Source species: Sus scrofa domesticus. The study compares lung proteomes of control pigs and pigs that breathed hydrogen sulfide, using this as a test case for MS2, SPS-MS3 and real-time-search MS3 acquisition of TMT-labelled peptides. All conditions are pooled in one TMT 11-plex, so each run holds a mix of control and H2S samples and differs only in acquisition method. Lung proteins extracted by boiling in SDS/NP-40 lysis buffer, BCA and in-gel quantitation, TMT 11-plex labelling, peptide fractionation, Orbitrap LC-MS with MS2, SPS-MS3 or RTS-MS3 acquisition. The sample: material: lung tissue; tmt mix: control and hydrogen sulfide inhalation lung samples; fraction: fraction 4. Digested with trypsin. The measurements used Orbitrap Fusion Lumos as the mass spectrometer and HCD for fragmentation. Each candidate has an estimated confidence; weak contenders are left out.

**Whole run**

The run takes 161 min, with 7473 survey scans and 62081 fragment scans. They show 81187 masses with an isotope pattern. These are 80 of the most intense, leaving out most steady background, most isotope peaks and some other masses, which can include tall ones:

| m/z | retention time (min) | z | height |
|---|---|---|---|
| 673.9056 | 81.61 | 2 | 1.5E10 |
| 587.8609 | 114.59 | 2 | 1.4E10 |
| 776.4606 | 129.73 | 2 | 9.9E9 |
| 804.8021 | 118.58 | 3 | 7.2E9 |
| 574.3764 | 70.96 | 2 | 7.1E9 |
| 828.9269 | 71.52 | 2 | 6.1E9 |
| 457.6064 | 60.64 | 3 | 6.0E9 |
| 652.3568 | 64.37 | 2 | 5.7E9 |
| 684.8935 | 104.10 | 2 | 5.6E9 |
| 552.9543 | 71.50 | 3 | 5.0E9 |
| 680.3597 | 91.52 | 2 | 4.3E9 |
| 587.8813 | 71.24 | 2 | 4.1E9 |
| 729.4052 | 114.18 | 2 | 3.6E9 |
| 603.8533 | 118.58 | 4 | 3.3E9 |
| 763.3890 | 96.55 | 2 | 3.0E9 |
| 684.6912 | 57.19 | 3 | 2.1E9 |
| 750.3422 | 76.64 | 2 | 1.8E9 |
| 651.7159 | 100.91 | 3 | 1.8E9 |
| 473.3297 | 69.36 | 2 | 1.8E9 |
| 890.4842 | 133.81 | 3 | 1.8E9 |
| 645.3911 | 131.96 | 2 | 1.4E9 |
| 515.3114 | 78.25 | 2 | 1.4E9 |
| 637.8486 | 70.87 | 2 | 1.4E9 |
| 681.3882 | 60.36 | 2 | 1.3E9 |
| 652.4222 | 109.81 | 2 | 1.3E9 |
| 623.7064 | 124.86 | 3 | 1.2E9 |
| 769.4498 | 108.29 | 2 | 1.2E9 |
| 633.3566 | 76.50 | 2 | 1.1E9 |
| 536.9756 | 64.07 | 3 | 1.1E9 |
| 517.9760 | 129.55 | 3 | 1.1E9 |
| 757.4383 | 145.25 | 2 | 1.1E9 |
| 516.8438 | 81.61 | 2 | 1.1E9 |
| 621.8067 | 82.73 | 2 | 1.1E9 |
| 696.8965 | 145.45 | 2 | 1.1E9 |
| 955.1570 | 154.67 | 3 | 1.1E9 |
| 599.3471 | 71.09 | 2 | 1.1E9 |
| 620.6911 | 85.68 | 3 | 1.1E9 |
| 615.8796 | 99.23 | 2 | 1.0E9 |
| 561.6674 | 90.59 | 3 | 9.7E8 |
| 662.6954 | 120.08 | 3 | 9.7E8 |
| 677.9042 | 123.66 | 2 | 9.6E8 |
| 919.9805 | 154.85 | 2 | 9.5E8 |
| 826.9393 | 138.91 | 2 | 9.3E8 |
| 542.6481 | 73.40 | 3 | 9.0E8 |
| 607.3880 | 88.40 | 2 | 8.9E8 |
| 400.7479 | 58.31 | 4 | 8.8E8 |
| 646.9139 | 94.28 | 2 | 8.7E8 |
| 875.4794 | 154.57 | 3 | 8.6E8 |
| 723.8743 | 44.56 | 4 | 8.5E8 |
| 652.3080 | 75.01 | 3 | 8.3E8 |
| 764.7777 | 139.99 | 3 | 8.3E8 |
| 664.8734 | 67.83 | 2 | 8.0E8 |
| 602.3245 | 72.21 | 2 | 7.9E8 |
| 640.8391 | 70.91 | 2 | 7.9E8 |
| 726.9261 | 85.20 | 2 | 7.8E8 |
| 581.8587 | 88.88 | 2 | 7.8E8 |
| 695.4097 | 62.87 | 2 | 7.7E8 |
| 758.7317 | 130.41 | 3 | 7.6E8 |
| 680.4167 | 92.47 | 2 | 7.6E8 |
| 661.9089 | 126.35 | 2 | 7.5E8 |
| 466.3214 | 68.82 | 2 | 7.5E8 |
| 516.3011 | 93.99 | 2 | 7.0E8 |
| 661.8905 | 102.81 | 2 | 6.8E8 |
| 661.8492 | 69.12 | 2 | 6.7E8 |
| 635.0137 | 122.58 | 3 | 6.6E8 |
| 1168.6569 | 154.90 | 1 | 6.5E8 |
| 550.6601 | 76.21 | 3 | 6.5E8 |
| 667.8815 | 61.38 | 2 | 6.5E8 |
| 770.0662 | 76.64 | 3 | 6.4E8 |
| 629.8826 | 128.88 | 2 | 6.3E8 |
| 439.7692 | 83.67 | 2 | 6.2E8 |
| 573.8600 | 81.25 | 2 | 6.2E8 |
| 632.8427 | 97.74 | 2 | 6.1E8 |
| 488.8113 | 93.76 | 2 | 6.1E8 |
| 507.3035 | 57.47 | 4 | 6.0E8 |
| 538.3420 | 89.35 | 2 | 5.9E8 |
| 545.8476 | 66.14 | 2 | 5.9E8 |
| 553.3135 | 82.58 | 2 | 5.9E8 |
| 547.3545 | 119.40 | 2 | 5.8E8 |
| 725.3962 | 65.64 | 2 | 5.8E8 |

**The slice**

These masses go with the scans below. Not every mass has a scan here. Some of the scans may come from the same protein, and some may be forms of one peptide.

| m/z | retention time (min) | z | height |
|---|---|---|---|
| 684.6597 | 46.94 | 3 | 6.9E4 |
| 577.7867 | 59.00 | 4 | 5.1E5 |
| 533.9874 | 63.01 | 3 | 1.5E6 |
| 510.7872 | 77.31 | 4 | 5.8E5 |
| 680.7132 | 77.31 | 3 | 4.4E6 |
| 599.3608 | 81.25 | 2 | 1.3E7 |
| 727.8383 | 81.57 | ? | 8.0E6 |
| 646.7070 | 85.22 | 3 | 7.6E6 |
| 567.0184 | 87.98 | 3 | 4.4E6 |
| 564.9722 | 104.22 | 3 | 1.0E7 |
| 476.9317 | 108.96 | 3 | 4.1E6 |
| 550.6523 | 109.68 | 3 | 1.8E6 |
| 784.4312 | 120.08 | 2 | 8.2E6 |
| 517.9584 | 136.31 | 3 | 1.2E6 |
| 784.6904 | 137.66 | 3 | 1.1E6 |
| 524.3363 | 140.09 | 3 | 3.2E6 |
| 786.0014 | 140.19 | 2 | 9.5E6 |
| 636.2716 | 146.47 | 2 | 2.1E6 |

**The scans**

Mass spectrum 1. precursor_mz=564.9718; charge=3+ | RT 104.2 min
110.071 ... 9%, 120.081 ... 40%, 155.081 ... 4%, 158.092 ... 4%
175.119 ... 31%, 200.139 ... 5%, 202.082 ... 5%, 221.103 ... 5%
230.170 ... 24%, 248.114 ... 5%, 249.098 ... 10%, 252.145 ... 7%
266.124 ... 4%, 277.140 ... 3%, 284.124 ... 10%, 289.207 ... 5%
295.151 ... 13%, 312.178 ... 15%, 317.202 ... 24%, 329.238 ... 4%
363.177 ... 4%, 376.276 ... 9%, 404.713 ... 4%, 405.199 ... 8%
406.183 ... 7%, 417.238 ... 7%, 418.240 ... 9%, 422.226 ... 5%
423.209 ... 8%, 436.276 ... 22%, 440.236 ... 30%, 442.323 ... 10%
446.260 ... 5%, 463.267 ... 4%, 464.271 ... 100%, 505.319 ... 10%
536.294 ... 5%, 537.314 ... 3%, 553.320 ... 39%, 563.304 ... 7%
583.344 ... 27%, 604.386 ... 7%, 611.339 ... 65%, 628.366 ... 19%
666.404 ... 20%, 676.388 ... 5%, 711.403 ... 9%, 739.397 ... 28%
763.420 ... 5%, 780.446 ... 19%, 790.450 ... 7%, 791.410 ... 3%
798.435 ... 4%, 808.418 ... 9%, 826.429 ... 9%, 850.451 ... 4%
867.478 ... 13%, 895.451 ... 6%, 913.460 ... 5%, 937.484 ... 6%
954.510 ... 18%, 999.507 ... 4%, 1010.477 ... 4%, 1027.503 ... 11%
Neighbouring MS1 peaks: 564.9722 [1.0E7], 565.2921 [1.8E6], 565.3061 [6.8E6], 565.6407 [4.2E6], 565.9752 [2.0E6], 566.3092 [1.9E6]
Assignments: y1 +R = 175.119, y2 +H = 312.178, y3 +Q = 440.236, y4 +I = 553.320, y5 +L = 666.404, y6 +N = 780.446, y7 +S = 867.478, y8 +S = 954.510, b1 +(tmt)-S = 317.202, b2 +F = 464.271, b3 +F = 611.339, b4 +Q = 739.397, b5 +S = 826.429, b6 +S = 913.460, b7 +N = 1027.503, y1-NH3 = 158.092, y2-NH3 = 295.151, y3-H2O = 422.226, y3-NH3 = 423.209, y4-NH3 = 536.294, y6-NH3 = 763.420, y7-NH3 = 850.451, y8-NH3 = 937.484, b2-H2O = 446.260, b5-H2O = 808.418, b6-H2O = 895.451, b7-NH3 = 1010.477, a1 = 289.207, a2 = 436.276, a3 = 583.344, a4 = 711.403, a5 = 798.435, a7 = 999.507, internal SN = 202.082, internal QH = 266.124, immonium H = 110.071, immonium F = 120.081, tag ion = 230.170
Suggested sequence: (tmt)-SFFQSSNLIQHR 0.99

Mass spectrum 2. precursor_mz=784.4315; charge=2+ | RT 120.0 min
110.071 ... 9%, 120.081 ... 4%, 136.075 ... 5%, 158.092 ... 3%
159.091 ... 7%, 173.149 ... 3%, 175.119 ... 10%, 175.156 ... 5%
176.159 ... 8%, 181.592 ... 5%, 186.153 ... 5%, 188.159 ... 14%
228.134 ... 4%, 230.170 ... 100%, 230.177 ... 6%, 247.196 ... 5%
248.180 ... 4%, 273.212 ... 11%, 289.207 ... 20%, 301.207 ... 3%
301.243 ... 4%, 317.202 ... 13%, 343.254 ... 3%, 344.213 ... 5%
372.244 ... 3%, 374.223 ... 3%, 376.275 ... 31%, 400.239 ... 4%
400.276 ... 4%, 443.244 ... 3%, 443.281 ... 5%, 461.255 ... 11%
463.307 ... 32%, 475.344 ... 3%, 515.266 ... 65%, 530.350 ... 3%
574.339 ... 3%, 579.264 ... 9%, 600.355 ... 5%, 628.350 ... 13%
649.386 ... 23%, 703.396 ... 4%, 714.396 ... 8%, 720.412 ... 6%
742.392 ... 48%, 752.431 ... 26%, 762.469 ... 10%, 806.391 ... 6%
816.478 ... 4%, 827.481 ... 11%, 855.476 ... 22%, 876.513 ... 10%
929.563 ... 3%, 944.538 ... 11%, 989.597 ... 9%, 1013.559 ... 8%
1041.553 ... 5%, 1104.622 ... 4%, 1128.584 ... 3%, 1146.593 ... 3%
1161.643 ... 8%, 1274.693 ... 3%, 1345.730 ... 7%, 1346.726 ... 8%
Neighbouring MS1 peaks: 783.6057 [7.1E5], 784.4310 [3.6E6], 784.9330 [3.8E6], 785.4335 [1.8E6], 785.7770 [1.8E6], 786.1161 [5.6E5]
Assignments: y1 +K(tmt) = 376.275, y2 +S = 463.307, y3 +W = 649.386, y4 +L = 762.469, y5 +N = 876.513, y6 +I = 989.597, y7 +D = 1104.622, b1 +(tmt)-S = 317.202, b3 +M(ox)D = 579.264, b5 +IN = 806.391, b2-CH4SO = 400.239, b3-CH4SO = 515.266, b4-CH4SO = 628.350, b5-CH4SO = 742.392, b6-CH4SO = 855.476, b7-CH4SO = 1041.553, b8-CH4SO = 1128.584, a1 = 289.207, precursor-CH4SO^2 = 752.431, immonium W = 159.091, tag ion = 230.170
Suggested sequence: (tmt)-SM(ox)DINLWSK(tmt) 0.99

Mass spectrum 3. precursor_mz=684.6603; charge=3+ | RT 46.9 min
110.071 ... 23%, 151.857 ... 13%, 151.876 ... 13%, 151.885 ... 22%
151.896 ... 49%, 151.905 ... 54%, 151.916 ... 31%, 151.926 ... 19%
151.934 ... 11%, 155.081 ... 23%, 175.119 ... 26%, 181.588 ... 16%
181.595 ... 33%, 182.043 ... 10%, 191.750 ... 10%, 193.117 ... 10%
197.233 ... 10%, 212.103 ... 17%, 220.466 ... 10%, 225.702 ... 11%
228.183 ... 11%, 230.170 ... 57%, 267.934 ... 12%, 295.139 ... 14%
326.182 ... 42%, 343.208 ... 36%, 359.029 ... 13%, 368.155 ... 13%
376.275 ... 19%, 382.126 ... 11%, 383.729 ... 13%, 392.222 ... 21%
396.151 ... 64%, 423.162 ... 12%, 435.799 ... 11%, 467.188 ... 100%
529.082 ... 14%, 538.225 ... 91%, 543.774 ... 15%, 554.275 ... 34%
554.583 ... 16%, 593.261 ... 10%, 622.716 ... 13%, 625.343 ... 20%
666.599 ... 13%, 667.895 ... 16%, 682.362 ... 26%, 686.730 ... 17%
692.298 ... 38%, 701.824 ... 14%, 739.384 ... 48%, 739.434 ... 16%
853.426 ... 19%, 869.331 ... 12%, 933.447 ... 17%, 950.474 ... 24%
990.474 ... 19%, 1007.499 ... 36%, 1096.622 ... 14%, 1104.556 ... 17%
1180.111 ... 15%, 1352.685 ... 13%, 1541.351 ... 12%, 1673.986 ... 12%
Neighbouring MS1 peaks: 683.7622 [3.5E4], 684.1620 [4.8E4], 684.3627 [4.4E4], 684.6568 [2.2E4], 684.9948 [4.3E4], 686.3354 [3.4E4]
Assignments: y1 +R = 175.119, y3 +PA = 343.208, y7 = 625.343, y8 +G = 682.362, y9 +G = 739.384, y10 +N = 853.426, y11 +P = 950.474, y12 +G = 1007.499, y13 +P = 1104.556, b3 +(ac)-SEH = 396.151, b4 +A = 467.188, b5 +A = 538.225, b7 +PG = 692.298, y3-NH3 = 326.182, y11-NH3 = 933.447, y12-NH3 = 990.474, a3 = 368.155, internal PG = 155.081, internal PN = 212.103, immonium H = 110.071
Suggested sequence: (ac)-SEHAAPGAQGPGPNGGGGPAPAR 0.99

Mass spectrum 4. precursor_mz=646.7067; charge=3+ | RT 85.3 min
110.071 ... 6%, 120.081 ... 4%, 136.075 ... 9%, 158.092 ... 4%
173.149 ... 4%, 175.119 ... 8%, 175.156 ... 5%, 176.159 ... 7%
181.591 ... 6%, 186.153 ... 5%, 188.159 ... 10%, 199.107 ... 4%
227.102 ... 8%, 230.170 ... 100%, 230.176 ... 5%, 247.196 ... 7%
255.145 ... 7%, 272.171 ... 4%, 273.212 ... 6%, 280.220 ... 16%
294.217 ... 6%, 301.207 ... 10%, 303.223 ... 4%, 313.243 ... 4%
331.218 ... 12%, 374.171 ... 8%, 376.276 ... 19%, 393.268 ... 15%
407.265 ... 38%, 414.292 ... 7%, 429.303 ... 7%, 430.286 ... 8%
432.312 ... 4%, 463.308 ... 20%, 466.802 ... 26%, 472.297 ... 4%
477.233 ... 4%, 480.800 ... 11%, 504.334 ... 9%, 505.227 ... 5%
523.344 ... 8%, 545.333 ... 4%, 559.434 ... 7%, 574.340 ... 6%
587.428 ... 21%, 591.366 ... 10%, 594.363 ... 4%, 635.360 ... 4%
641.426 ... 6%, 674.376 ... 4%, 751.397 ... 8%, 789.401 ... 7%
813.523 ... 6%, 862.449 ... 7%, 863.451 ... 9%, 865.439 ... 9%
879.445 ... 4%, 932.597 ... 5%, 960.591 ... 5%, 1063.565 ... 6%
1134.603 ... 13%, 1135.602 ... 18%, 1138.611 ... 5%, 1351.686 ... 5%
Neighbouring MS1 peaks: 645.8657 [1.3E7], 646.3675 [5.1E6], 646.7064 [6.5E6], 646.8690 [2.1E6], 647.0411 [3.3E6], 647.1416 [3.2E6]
Assignments: y1 +K(tmt) = 376.276, y2 +S = 463.308, y3 +Q = 591.366, y4 +C(cam) = 751.397, y5 +N = 865.439, y9 = 1351.686, b1 +(tmt)-K(tmt) = 587.428, b1^2 = 294.217, b3 +PE = 813.523, b3^2 = 407.265, b4 +F = 960.591, b4^2 = 480.800, b6^2 +IN = 594.363, b7^2 +C(cam) = 674.376, y3-NH3 = 574.340, a1 = 559.434, a4 = 932.597, internal PEF = 374.171, immonium F = 120.081, tag ion = 230.170
Suggested sequence: (tmt)-K(tmt)PEFINC(cam)QSK(tmt) 0.99

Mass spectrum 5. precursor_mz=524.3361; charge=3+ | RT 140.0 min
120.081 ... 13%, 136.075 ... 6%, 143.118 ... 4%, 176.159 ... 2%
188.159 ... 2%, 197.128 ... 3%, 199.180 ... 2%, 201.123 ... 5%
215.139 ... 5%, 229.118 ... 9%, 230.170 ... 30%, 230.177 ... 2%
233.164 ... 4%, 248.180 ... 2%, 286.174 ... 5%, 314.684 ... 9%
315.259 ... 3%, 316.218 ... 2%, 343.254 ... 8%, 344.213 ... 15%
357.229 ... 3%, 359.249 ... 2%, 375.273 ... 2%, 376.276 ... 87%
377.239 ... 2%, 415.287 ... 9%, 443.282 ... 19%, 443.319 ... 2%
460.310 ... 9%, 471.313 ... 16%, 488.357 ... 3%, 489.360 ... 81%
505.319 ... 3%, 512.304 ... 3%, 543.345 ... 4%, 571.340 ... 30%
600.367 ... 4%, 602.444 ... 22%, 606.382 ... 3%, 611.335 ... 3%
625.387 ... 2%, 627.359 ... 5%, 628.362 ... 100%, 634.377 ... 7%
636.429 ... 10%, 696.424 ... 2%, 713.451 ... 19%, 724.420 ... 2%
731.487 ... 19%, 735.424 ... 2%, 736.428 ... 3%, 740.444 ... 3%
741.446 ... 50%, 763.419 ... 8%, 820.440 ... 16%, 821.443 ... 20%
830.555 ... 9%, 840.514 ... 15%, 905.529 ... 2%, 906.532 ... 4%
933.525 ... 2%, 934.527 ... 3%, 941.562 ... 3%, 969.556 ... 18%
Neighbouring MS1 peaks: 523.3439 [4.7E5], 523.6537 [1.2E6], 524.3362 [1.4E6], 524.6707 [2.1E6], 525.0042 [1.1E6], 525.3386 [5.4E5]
Assignments: y1 +K(tmt) = 376.276, y2 +L = 489.360, y3 +I = 602.444, y4 +E = 731.487, y5 +V = 830.555, b1 +(tmt)-N = 344.213, b2 +V = 443.282, b3 +Q = 571.340, b4 +G = 628.362, b5 +I = 741.446, b6 +V = 840.514, b7 +E = 969.556, y1-NH3 = 359.249, b4-NH3 = 611.335, b5-NH3 = 724.420, a1 = 316.218, a2 = 415.287, a3 = 543.345, a4 = 600.367, a5 = 713.451, a7 = 941.562, internal VE-CO = 201.123, internal VE = 229.118, tag ion = 230.170
Suggested sequence: (tmt)-NVQGIVEILK(tmt) 0.99

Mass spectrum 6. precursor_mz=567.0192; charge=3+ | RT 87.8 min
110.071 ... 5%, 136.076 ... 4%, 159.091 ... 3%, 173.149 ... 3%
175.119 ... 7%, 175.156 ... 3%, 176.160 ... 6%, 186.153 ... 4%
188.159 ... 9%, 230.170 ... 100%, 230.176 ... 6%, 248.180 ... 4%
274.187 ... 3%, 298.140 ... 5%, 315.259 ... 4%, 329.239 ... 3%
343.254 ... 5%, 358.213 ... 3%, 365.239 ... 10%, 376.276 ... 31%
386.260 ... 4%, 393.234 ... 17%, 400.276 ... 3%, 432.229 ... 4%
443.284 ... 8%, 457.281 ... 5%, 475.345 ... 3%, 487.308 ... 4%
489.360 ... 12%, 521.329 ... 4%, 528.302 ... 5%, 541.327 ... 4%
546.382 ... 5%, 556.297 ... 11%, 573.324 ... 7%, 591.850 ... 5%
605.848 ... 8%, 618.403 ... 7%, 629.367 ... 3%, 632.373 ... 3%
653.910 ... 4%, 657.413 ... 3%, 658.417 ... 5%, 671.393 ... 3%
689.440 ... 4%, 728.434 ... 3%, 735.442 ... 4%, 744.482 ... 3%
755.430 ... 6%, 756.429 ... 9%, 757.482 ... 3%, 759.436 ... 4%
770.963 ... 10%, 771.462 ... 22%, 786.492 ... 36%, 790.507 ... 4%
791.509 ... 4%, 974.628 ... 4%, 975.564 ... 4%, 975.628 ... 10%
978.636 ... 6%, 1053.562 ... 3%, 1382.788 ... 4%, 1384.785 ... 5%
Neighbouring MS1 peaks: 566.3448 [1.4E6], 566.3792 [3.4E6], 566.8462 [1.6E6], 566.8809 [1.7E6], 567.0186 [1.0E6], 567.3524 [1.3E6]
Assignments: y1 +K(tmt) = 376.276, y2 +I = 489.360, y3 +E = 618.403, y4 +A = 689.440, y5 +P = 786.492, y7^2 +YK(tmt) = 653.910, b1 +(tmt)-Y = 393.234, b2 +Y = 556.297, b3^2 +K(tmt) = 457.281, b5^2 +PA = 541.327, b6^2 +E = 605.848, a1 = 365.239, a2 = 528.302, internal PAE = 298.140, immonium Y = 136.076, tag ion = 230.170
Suggested sequence: (tmt)-YYK(tmt)PAEIK(tmt) 0.99

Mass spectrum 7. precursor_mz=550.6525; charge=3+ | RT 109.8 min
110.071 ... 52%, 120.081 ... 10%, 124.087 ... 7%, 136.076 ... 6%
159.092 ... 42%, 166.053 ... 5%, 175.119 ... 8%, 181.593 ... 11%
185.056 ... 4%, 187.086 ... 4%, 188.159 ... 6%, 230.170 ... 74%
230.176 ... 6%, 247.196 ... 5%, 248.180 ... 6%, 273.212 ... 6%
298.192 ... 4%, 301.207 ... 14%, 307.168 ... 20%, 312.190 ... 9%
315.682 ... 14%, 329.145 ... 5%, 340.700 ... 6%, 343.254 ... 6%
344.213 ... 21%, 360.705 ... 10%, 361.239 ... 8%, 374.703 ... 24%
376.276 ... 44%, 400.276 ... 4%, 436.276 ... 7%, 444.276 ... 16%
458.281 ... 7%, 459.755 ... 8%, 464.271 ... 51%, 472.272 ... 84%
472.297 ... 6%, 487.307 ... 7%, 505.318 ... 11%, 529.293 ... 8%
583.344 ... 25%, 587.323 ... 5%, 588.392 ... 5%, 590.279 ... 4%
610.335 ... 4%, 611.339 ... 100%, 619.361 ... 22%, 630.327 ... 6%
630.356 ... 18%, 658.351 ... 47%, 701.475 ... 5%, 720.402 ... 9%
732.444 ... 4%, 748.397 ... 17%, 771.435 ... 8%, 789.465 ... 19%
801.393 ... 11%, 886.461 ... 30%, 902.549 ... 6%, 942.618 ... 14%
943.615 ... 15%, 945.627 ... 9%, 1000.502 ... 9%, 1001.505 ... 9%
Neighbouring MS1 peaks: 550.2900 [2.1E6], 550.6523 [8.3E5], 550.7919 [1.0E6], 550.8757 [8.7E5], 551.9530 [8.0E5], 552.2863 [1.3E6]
Assignments: y1 +K(tmt) = 376.276, y2 +E = 505.318, y3 +N = 619.361, y4 +I = 732.444, y5 +G = 789.465, y6 +L = 902.549, b1 +(tmt)-A = 301.207, b2 +Y = 464.271, b3 +F = 611.339, b4 +H = 748.397, b4^2 = 374.703, b6^2 +LG = 459.755, y2-H2O = 487.307, a1 = 273.212, a2 = 436.276, a3 = 583.344, a4 = 720.402, immonium H = 110.071, immonium F = 120.081, immonium Y = 136.076, tag ion = 230.170
Suggested sequence: (tmt)-AYFHLGINEK(tmt) 0.99

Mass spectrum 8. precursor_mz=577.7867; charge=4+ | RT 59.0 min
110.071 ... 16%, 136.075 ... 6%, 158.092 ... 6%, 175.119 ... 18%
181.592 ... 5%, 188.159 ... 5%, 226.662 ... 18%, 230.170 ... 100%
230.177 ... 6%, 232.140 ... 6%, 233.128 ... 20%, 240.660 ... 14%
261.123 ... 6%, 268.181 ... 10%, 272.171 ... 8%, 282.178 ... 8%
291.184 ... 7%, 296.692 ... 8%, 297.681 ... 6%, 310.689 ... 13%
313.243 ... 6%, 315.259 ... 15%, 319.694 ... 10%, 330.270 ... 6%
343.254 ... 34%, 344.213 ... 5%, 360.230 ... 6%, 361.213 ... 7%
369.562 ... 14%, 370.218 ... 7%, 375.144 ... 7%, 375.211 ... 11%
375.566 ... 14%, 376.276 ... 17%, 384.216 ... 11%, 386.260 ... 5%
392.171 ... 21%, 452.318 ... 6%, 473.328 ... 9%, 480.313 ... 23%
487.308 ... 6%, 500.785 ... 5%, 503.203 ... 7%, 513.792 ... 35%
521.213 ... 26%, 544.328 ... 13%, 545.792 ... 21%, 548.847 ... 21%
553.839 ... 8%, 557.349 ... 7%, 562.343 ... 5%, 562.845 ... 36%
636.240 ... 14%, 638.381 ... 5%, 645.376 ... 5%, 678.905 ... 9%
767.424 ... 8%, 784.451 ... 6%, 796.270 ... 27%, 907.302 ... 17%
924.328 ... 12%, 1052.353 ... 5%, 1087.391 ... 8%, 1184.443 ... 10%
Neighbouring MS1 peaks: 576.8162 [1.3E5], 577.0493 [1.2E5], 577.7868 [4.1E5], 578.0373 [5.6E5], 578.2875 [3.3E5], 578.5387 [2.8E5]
Assignments: y1 +R = 175.119, y2 +G = 232.140, y3 +C(cam) = 392.171, y4 +E = 521.213, y5 +D = 636.240, y6 +C(cam) = 796.270, y7 +Q = 924.328, y8 +Y = 1087.391, y9 +P = 1184.443, b1 +(tmt)-I = 343.254, b2 +H = 480.313, b2^2 = 240.660, b3^2 +T = 291.184, b4 +G = 638.381, b4^2 = 319.694, b5 +E = 767.424, b5^2 = 384.216, b6^2 +K(tmt) = 562.845, b6^3 = 375.566, y1-NH3 = 158.092, y3-NH3 = 375.144, y4-H2O = 503.203, y7-NH3 = 907.302, b3-H2O^2 = 282.178, b4-H2O^2 = 310.689, b5-H2O^2 = 375.211, b6-H2O^2 = 553.839, a1 = 315.259, a2 = 452.318, internal PY-CO = 233.128, internal PY = 261.123, internal EK(tmt) = 487.308, internal GEK(tmt) = 544.328, internal TGEK(tmt) = 645.376, immonium H = 110.071, immonium Y = 136.075, tag ion = 230.170
Suggested sequence: (tmt)-IHTGEK(tmt)PYQC(cam)DEC(cam)GR 0.99

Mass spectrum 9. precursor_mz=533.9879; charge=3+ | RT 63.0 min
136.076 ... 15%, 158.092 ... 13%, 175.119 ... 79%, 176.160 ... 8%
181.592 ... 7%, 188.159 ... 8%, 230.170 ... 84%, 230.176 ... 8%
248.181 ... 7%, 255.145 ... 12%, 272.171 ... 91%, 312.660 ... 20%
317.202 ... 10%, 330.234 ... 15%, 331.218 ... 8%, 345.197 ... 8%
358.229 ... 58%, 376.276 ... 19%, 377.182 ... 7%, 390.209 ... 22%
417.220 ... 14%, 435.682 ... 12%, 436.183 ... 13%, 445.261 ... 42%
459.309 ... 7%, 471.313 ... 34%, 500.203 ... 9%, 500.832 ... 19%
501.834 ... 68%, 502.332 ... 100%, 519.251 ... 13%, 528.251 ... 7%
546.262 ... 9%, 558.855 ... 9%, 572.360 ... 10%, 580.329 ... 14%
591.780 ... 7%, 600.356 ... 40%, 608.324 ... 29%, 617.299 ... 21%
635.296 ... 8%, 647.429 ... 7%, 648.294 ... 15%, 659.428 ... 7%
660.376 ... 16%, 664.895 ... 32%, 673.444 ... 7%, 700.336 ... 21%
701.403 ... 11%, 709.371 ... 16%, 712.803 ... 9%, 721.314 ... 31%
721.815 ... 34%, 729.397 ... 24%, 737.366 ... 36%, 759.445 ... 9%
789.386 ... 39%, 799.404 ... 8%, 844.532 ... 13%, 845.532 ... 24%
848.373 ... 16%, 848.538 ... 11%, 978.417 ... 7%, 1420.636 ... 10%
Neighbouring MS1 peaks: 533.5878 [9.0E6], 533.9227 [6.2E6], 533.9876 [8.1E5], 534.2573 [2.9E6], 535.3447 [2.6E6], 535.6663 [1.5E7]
Assignments: y1 +R = 175.119, y2 +P = 272.171, b1 +(tmt)-T = 331.218, b4 +TVE = 660.376, b5 +V = 759.445, b6^2 +K(tmt) = 558.855, b8^2 +PD = 664.895, y1-NH3 = 158.092, y2-NH3 = 255.145, tag ion = 230.170
Suggested sequence: (tmt)-TTVEVK(tmt)PDPR 0.99
Another precursor seems to contribute: (tmt)-SQYEVM(ox)AEQNR [z=3] - y3 = 417.220, b2 = 445.261, y4 = 546.262, b3 = 608.324, y5 = 617.299, b4 = 737.366

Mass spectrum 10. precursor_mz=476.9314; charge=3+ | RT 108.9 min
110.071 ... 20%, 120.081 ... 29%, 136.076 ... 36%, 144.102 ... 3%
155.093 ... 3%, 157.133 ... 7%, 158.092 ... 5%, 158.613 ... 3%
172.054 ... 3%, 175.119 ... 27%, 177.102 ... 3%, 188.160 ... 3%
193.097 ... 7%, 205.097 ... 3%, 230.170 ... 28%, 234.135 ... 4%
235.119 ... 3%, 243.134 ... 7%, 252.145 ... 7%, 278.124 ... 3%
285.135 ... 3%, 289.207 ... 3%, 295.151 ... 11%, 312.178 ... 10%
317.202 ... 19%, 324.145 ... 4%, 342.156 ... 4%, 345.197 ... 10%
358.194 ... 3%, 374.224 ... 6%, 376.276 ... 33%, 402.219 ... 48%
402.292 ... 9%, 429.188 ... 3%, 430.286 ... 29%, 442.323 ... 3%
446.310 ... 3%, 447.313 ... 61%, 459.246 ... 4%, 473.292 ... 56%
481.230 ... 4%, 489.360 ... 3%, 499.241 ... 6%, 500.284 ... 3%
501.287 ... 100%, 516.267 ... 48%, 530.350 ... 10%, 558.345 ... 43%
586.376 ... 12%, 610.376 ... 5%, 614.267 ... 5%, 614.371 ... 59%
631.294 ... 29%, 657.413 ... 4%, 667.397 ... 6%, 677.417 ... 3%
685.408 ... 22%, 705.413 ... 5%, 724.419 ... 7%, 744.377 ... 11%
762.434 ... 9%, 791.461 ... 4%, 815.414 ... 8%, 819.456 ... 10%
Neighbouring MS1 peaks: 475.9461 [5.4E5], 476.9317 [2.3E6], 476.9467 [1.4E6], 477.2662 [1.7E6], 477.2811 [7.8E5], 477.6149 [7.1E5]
Assignments: y1 +R = 175.119, y2 +H = 312.178, y3 +F = 459.246, y4 +G = 516.267, y5 +D = 631.294, y6 +L = 744.377, y7 +A = 815.414, b1 +(tmt)-D = 345.197, b2 +G = 402.219, b3 +V = 501.287, b4 +L = 614.371, b5 +A = 685.408, y1-NH3 = 158.092, y2-NH3 = 295.151, y4-NH3 = 499.241, y5-NH3 = 614.267, b5-H2O = 667.397, a1 = 317.202, a2 = 374.224, a3 = 473.292, a4 = 586.376, a5 = 657.413, internal GF-CO = 177.102, internal GF = 205.097, internal FH = 285.135, internal GFH = 342.156, immonium H = 110.071, immonium F = 120.081, tag ion = 230.170
Suggested sequence: (tmt)-DGVLALDGFHR 0.99

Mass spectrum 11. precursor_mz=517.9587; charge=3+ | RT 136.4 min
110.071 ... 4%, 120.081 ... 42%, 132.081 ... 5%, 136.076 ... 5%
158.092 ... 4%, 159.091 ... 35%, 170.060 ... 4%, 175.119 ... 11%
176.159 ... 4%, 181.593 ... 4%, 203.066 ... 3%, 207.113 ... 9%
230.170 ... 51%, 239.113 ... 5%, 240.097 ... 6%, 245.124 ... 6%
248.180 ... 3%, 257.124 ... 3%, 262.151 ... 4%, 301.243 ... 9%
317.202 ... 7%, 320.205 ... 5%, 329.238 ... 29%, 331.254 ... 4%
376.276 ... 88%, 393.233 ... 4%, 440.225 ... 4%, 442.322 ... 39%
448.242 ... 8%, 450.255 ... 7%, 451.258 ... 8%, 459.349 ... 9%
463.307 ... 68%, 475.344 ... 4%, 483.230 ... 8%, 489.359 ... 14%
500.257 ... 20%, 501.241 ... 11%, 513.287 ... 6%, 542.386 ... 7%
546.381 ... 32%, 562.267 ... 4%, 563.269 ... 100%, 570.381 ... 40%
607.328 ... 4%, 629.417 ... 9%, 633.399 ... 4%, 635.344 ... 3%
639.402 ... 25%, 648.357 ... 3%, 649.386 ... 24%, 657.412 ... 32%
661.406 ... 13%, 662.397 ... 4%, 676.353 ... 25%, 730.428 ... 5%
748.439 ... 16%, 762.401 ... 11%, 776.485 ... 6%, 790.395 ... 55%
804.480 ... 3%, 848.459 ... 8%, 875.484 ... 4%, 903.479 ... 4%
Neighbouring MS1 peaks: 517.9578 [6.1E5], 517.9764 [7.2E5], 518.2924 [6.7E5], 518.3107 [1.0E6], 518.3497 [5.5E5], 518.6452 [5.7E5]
Relative to scan 2, this peptide measures about 15.99 Da lighter. The peaks in common include scan 2's b1, y1, y2 and y3. Moved by the same mass: scan 2's b3 to 563.269, b5 to 790.395.
Assignments: y1 +K(tmt) = 376.276, y2 +S = 463.307, y3 +W = 649.386, b1 +(tmt)-S = 317.202, b2 +M = 448.242, b3 +D = 563.269, b4 +I = 676.353, b5 +N = 790.395, b6 +L = 903.479, a4 = 648.357, a5 = 762.401, a6 = 875.484, immonium W = 159.091, tag ion = 230.170
Suggested sequence: (tmt)-SMDINLWSK(tmt) 0.99
Another precursor seems to contribute: (tmt)-VLQSFSDGLK(tmt) [z=3] - b2 = 442.322, y2 = 489.359, y3 = 546.381, b3 = 570.381, b4 = 657.412, y4 = 661.406, y5 = 748.439, b5 = 804.480

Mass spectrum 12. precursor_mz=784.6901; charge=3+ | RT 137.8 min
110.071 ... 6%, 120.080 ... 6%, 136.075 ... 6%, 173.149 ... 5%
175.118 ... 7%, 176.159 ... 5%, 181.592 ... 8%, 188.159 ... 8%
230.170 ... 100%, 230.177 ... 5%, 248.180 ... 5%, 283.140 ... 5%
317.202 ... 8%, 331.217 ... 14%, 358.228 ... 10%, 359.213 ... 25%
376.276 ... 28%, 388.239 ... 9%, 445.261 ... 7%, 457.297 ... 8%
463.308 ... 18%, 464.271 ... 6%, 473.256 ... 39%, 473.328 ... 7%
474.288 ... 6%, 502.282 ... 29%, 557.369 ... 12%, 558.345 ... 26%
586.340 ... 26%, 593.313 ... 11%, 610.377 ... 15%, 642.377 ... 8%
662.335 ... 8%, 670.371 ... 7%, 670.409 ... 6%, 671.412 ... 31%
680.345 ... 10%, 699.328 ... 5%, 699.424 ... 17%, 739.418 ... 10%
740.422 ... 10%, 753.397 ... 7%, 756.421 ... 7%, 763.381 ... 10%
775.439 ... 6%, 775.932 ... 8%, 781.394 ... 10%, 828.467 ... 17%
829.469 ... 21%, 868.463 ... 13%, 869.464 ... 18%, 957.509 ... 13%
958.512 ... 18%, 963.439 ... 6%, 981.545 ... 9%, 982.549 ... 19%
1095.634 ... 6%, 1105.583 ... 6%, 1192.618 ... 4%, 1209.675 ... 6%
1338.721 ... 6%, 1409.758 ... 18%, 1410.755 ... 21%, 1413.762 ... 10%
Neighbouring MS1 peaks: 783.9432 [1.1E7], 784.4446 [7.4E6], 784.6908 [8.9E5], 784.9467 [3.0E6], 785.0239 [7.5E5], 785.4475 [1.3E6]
Assignments: y1 +R = 175.118, b1 +(tmt)-S = 317.202, b2 +F = 464.271, b3 +E = 593.313, b4 +S = 680.345, b5 +T = 781.394, y5-CH4SO = 699.328, y7-CH4SO = 963.439, b4-H2O = 662.335, b5-H2O = 763.381, a5 = 753.397, immonium F = 120.080, immonium Y = 136.075, tag ion = 230.170
Suggested sequence: (tmt)-SFESTVGQGSDTYMYM(ox)FR via the M+1 peak 0.45; (tmt)-SFESTVGQGSDTYM(ox)YMFR via the M+1 peak 0.35

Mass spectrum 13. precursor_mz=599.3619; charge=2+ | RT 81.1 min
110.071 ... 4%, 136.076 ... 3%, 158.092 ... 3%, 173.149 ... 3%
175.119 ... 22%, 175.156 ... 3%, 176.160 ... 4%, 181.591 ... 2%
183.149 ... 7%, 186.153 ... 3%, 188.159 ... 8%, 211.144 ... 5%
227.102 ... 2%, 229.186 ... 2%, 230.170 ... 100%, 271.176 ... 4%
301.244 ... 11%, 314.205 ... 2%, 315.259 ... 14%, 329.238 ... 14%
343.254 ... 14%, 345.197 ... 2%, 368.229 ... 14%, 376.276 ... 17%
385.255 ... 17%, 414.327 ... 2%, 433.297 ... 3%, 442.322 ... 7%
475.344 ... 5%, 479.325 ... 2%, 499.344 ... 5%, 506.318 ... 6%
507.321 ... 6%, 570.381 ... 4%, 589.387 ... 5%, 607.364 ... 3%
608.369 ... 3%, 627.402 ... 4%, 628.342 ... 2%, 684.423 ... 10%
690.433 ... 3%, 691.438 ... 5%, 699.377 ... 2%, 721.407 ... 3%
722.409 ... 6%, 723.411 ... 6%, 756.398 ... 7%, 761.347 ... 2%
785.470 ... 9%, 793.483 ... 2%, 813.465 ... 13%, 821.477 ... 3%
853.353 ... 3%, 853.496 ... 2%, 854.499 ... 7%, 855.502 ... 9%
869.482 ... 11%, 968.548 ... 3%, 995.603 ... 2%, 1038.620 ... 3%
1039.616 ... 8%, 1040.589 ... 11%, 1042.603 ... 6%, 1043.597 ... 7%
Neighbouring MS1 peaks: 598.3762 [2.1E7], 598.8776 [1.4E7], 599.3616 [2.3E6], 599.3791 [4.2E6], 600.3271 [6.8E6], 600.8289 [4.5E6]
Assignments: y1 +R = 175.119, y3 +PL = 385.255, y6 +GGE = 628.342, y7 +A = 699.377, y8 +G = 756.398, y9 +I = 869.482, b1 +(tmt)-V = 329.238, b2 +I = 442.322, b3 +G = 499.344, b4 +A = 570.381, b5 +G = 627.402, b6 +G = 684.423, b7 +E = 813.465, y1-NH3 = 158.092, y2-NH3 = 271.176, y3-NH3 = 368.229, a1 = 301.244, a2 = 414.327, a7 = 785.470, tag ion = 230.170
Suggested sequence: (tmt)-VIGAGGEPLR 0.99

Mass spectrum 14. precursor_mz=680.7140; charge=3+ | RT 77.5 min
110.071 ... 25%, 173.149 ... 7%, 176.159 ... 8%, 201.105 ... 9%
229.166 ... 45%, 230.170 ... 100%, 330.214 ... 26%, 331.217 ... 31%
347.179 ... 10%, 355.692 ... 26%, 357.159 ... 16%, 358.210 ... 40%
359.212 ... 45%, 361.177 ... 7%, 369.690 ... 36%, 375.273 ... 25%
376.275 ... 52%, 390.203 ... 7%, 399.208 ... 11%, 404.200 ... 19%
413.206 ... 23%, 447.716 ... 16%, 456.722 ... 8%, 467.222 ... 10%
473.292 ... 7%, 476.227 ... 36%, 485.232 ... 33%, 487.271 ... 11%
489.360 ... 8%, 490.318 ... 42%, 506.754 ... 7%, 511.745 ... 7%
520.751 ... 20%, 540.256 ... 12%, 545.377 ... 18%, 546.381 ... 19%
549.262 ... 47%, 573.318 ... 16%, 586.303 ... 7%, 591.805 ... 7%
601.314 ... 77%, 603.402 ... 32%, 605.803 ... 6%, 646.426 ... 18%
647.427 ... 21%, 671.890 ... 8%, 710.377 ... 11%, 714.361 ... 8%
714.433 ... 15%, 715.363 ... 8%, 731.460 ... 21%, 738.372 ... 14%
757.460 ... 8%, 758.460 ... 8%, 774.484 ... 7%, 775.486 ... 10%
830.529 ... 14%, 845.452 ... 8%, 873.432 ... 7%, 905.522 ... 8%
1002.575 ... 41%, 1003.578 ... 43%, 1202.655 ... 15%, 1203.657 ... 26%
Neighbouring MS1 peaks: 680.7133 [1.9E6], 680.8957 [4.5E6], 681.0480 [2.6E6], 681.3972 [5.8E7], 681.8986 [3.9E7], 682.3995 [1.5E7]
Assignments: y1 +K(tmt) = 376.275, y2 +N = 490.318, y3 +I = 603.402, y4 +Q = 731.460, y5 +V = 830.529, b1 +(tmt)-E = 359.212, b3 +AG = 487.271, b4 +N = 601.314, b5 +H = 738.372, b5^2 = 369.690, b6^2 +S = 413.206, b7^2 +S = 456.722, b8^2 +G = 485.232, b9^2 +A = 520.751, b10^2 +G = 549.262, b11^2 +L = 605.803, y2-NH3 = 473.292, y4-NH3 = 714.433, b5-NH3^2 = 361.177, b6-H2O^2 = 404.200, b7-H2O^2 = 447.716, b8-H2O^2 = 476.227, b9-H2O^2 = 511.745, b10-H2O^2 = 540.256, a1 = 331.217, a4 = 573.318, a5 = 710.377, immonium H = 110.071, tag ion = 230.170
Suggested sequence: (tmt)-EAGNHSSGAGLVQINK(tmt) 0.99
Another precursor seems to contribute: (tmt)-EPMQTGIK(tmt) [z=2] - y2 = 489.360, y3 = 546.381, y4 = 647.427, b4 = 715.363, y5 = 775.486, b6 = 873.432, y7 = 1003.578

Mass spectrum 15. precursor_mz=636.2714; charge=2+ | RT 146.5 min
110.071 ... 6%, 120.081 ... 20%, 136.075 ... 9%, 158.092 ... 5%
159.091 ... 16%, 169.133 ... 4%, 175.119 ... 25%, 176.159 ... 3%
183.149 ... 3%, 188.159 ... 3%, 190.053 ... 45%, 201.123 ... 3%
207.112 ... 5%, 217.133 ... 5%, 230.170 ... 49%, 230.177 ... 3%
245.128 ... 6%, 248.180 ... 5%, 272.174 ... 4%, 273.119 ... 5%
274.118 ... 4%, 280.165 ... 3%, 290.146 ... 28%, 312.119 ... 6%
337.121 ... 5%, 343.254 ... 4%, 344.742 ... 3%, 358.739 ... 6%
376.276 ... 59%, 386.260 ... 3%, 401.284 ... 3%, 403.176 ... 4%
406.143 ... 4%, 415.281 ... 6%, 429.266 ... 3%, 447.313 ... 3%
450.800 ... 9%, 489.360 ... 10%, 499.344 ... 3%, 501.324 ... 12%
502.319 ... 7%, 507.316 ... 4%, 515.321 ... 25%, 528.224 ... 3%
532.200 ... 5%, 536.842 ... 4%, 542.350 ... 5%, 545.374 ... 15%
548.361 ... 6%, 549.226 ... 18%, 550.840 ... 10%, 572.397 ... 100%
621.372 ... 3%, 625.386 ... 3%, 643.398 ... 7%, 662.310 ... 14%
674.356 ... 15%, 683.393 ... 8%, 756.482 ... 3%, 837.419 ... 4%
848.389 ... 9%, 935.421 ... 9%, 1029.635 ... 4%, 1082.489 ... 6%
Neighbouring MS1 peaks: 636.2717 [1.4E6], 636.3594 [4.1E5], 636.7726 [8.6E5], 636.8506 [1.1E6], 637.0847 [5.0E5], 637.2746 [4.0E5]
Assignments: y1 +R = 175.119, y2 +D = 290.146, y5 +GSD = 549.226, y6 +L = 662.310, y7 +W = 848.389, y8 +S = 935.421, y9 +F = 1082.489, b1 +(ac)-M(ox) = 190.053, b2 +F = 337.121, y1-NH3 = 158.092, y2-NH3 = 273.119, y5-NH3 = 532.200, b3-H2O = 406.143, immonium F = 120.081, immonium W = 159.091
Suggested sequence: (ac)-M(ox)FSWLGSDDR 0.99

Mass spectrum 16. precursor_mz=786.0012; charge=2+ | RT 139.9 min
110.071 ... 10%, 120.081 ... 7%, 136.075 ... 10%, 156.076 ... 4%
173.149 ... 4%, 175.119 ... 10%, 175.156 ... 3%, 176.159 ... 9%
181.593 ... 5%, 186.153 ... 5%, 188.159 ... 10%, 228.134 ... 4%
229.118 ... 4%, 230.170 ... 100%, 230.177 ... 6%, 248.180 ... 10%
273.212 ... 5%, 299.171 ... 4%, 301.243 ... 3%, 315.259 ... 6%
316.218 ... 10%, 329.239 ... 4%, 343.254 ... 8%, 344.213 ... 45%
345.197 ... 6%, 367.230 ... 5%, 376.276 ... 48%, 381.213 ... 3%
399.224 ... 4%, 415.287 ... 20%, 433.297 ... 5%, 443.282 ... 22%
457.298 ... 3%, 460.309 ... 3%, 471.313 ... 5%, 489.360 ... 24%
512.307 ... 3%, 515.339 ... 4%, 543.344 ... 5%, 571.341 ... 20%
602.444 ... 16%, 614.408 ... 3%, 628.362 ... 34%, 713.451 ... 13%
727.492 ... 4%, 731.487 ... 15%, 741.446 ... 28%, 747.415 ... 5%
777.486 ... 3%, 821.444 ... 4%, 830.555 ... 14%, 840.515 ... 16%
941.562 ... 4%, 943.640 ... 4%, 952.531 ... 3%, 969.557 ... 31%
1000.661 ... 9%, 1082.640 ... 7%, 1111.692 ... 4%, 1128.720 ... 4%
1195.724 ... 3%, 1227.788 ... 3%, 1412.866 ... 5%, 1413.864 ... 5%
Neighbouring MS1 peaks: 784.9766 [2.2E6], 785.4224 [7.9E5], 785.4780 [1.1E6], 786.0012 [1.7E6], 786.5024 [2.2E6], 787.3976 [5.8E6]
Same neutral mass as scan 5, in a different charge state and at about the same time. Shared peaks include that scan's b5, b6, b7, y1, y2, y3, y4 and y5.
Assignments: y1 +K(tmt) = 376.276, y2 +L = 489.360, y3 +I = 602.444, y4 +E = 731.487, y5 +V = 830.555, y6 +I = 943.640, y7 +G = 1000.661, y8 +Q = 1128.720, y9 +V = 1227.788, b1 +(tmt)-N = 344.213, b2 +V = 443.282, b3 +Q = 571.341, b4 +G = 628.362, b5 +I = 741.446, b6 +V = 840.515, b7 +E = 969.557, b8 +I = 1082.640, b9 +L = 1195.724, y8-NH3 = 1111.692, b7-NH3 = 952.531, a1 = 316.218, a2 = 415.287, a3 = 543.344, a5 = 713.451, a7 = 941.562, precursor-NH3^2 = 777.486, internal VQ = 228.134, internal VE = 229.118, internal QGI = 299.171, internal GIVE = 399.224, tag ion = 230.170
Suggested sequence: (tmt)-NVQGIVEILK(tmt) 0.99

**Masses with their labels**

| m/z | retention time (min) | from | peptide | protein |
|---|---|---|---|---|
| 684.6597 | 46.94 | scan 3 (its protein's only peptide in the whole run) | (ac)-SEHAAPGAQGPGPNGGGGPAPAR | TMEM259 (rests on one peptide) |
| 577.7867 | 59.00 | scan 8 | (tmt)-IHTGEK(tmt)PYQC(cam)DEC(cam)GR | Zinc finger protein 22 (A0A480ZF74) |
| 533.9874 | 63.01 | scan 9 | (tmt)-TTVEVK(tmt)PDPR | KIAA0319 like (M3TYA5) |
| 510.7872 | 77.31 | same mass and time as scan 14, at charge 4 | (tmt)-EAGNHSSGAGLVQINK(tmt) | M6PR |
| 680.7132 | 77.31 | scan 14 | (tmt)-EAGNHSSGAGLVQINK(tmt) | M6PR |
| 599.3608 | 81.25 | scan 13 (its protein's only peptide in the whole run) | (tmt)-VIGAGGEPLR | IKZF1 (rests on one peptide) |
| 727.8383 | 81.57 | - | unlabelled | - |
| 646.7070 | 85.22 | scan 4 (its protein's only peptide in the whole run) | (tmt)-K(tmt)PEFINC(cam)QSK(tmt) | STXBP6 (rests on one peptide) |
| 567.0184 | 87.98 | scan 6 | (tmt)-YYK(tmt)PAEIK(tmt) | Phosphorylase b kinase regulatory subunit (A0A8D1KB39) |
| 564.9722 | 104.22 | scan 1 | (tmt)-SFFQSSNLIQHR | Zinc finger protein 22 (A0A480ZF74) |
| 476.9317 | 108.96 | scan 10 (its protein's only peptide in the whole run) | (tmt)-DGVLALDGFHR | Protein unc-13 homolog D (A0A4X1V0E8) (rests on one peptide) |
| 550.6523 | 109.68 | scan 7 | (tmt)-AYFHLGINEK(tmt) | Phosphorylase b kinase regulatory subunit (A0A8D1KB39) |
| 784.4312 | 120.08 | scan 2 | (tmt)-SM(ox)DINLWSK(tmt) | LRPPRC |
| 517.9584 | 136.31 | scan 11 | (tmt)-SMDINLWSK(tmt) | LRPPRC |
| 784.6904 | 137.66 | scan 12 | (tmt)-SFESTVGQGSDTYMYM(ox)FR via the M+1 peak (only a guess) | M6PR, if the peptide is right |
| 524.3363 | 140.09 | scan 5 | (tmt)-NVQGIVEILK(tmt) | LRPPRC |
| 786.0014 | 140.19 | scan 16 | (tmt)-NVQGIVEILK(tmt) | LRPPRC |
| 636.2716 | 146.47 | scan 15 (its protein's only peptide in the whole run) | (ac)-M(ox)FSWLGSDDR | EH domain containing 3 (A0A4X1TDW9) (rests on one peptide) |

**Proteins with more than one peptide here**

- Scans 1 and 8: 2 peptides of Zinc finger protein 22 (A0A480ZF74). These scans cover residues 91-102 and 132-146 of its 225 residues.
- Scans 2, 5, 11 and 16: 2 peptides of Leucine-rich PPR motif-containing protein, mitochondrial (LRPPRC, A0A8D1Z031). These scans cover residues 455-464 and 552-560 of its 1422 residues.
- Scans 6 and 7: 2 peptides of Phosphorylase b kinase regulatory subunit (A0A8D1KB39). These scans cover residues 450-457 and 638-647 of its 1194 residues.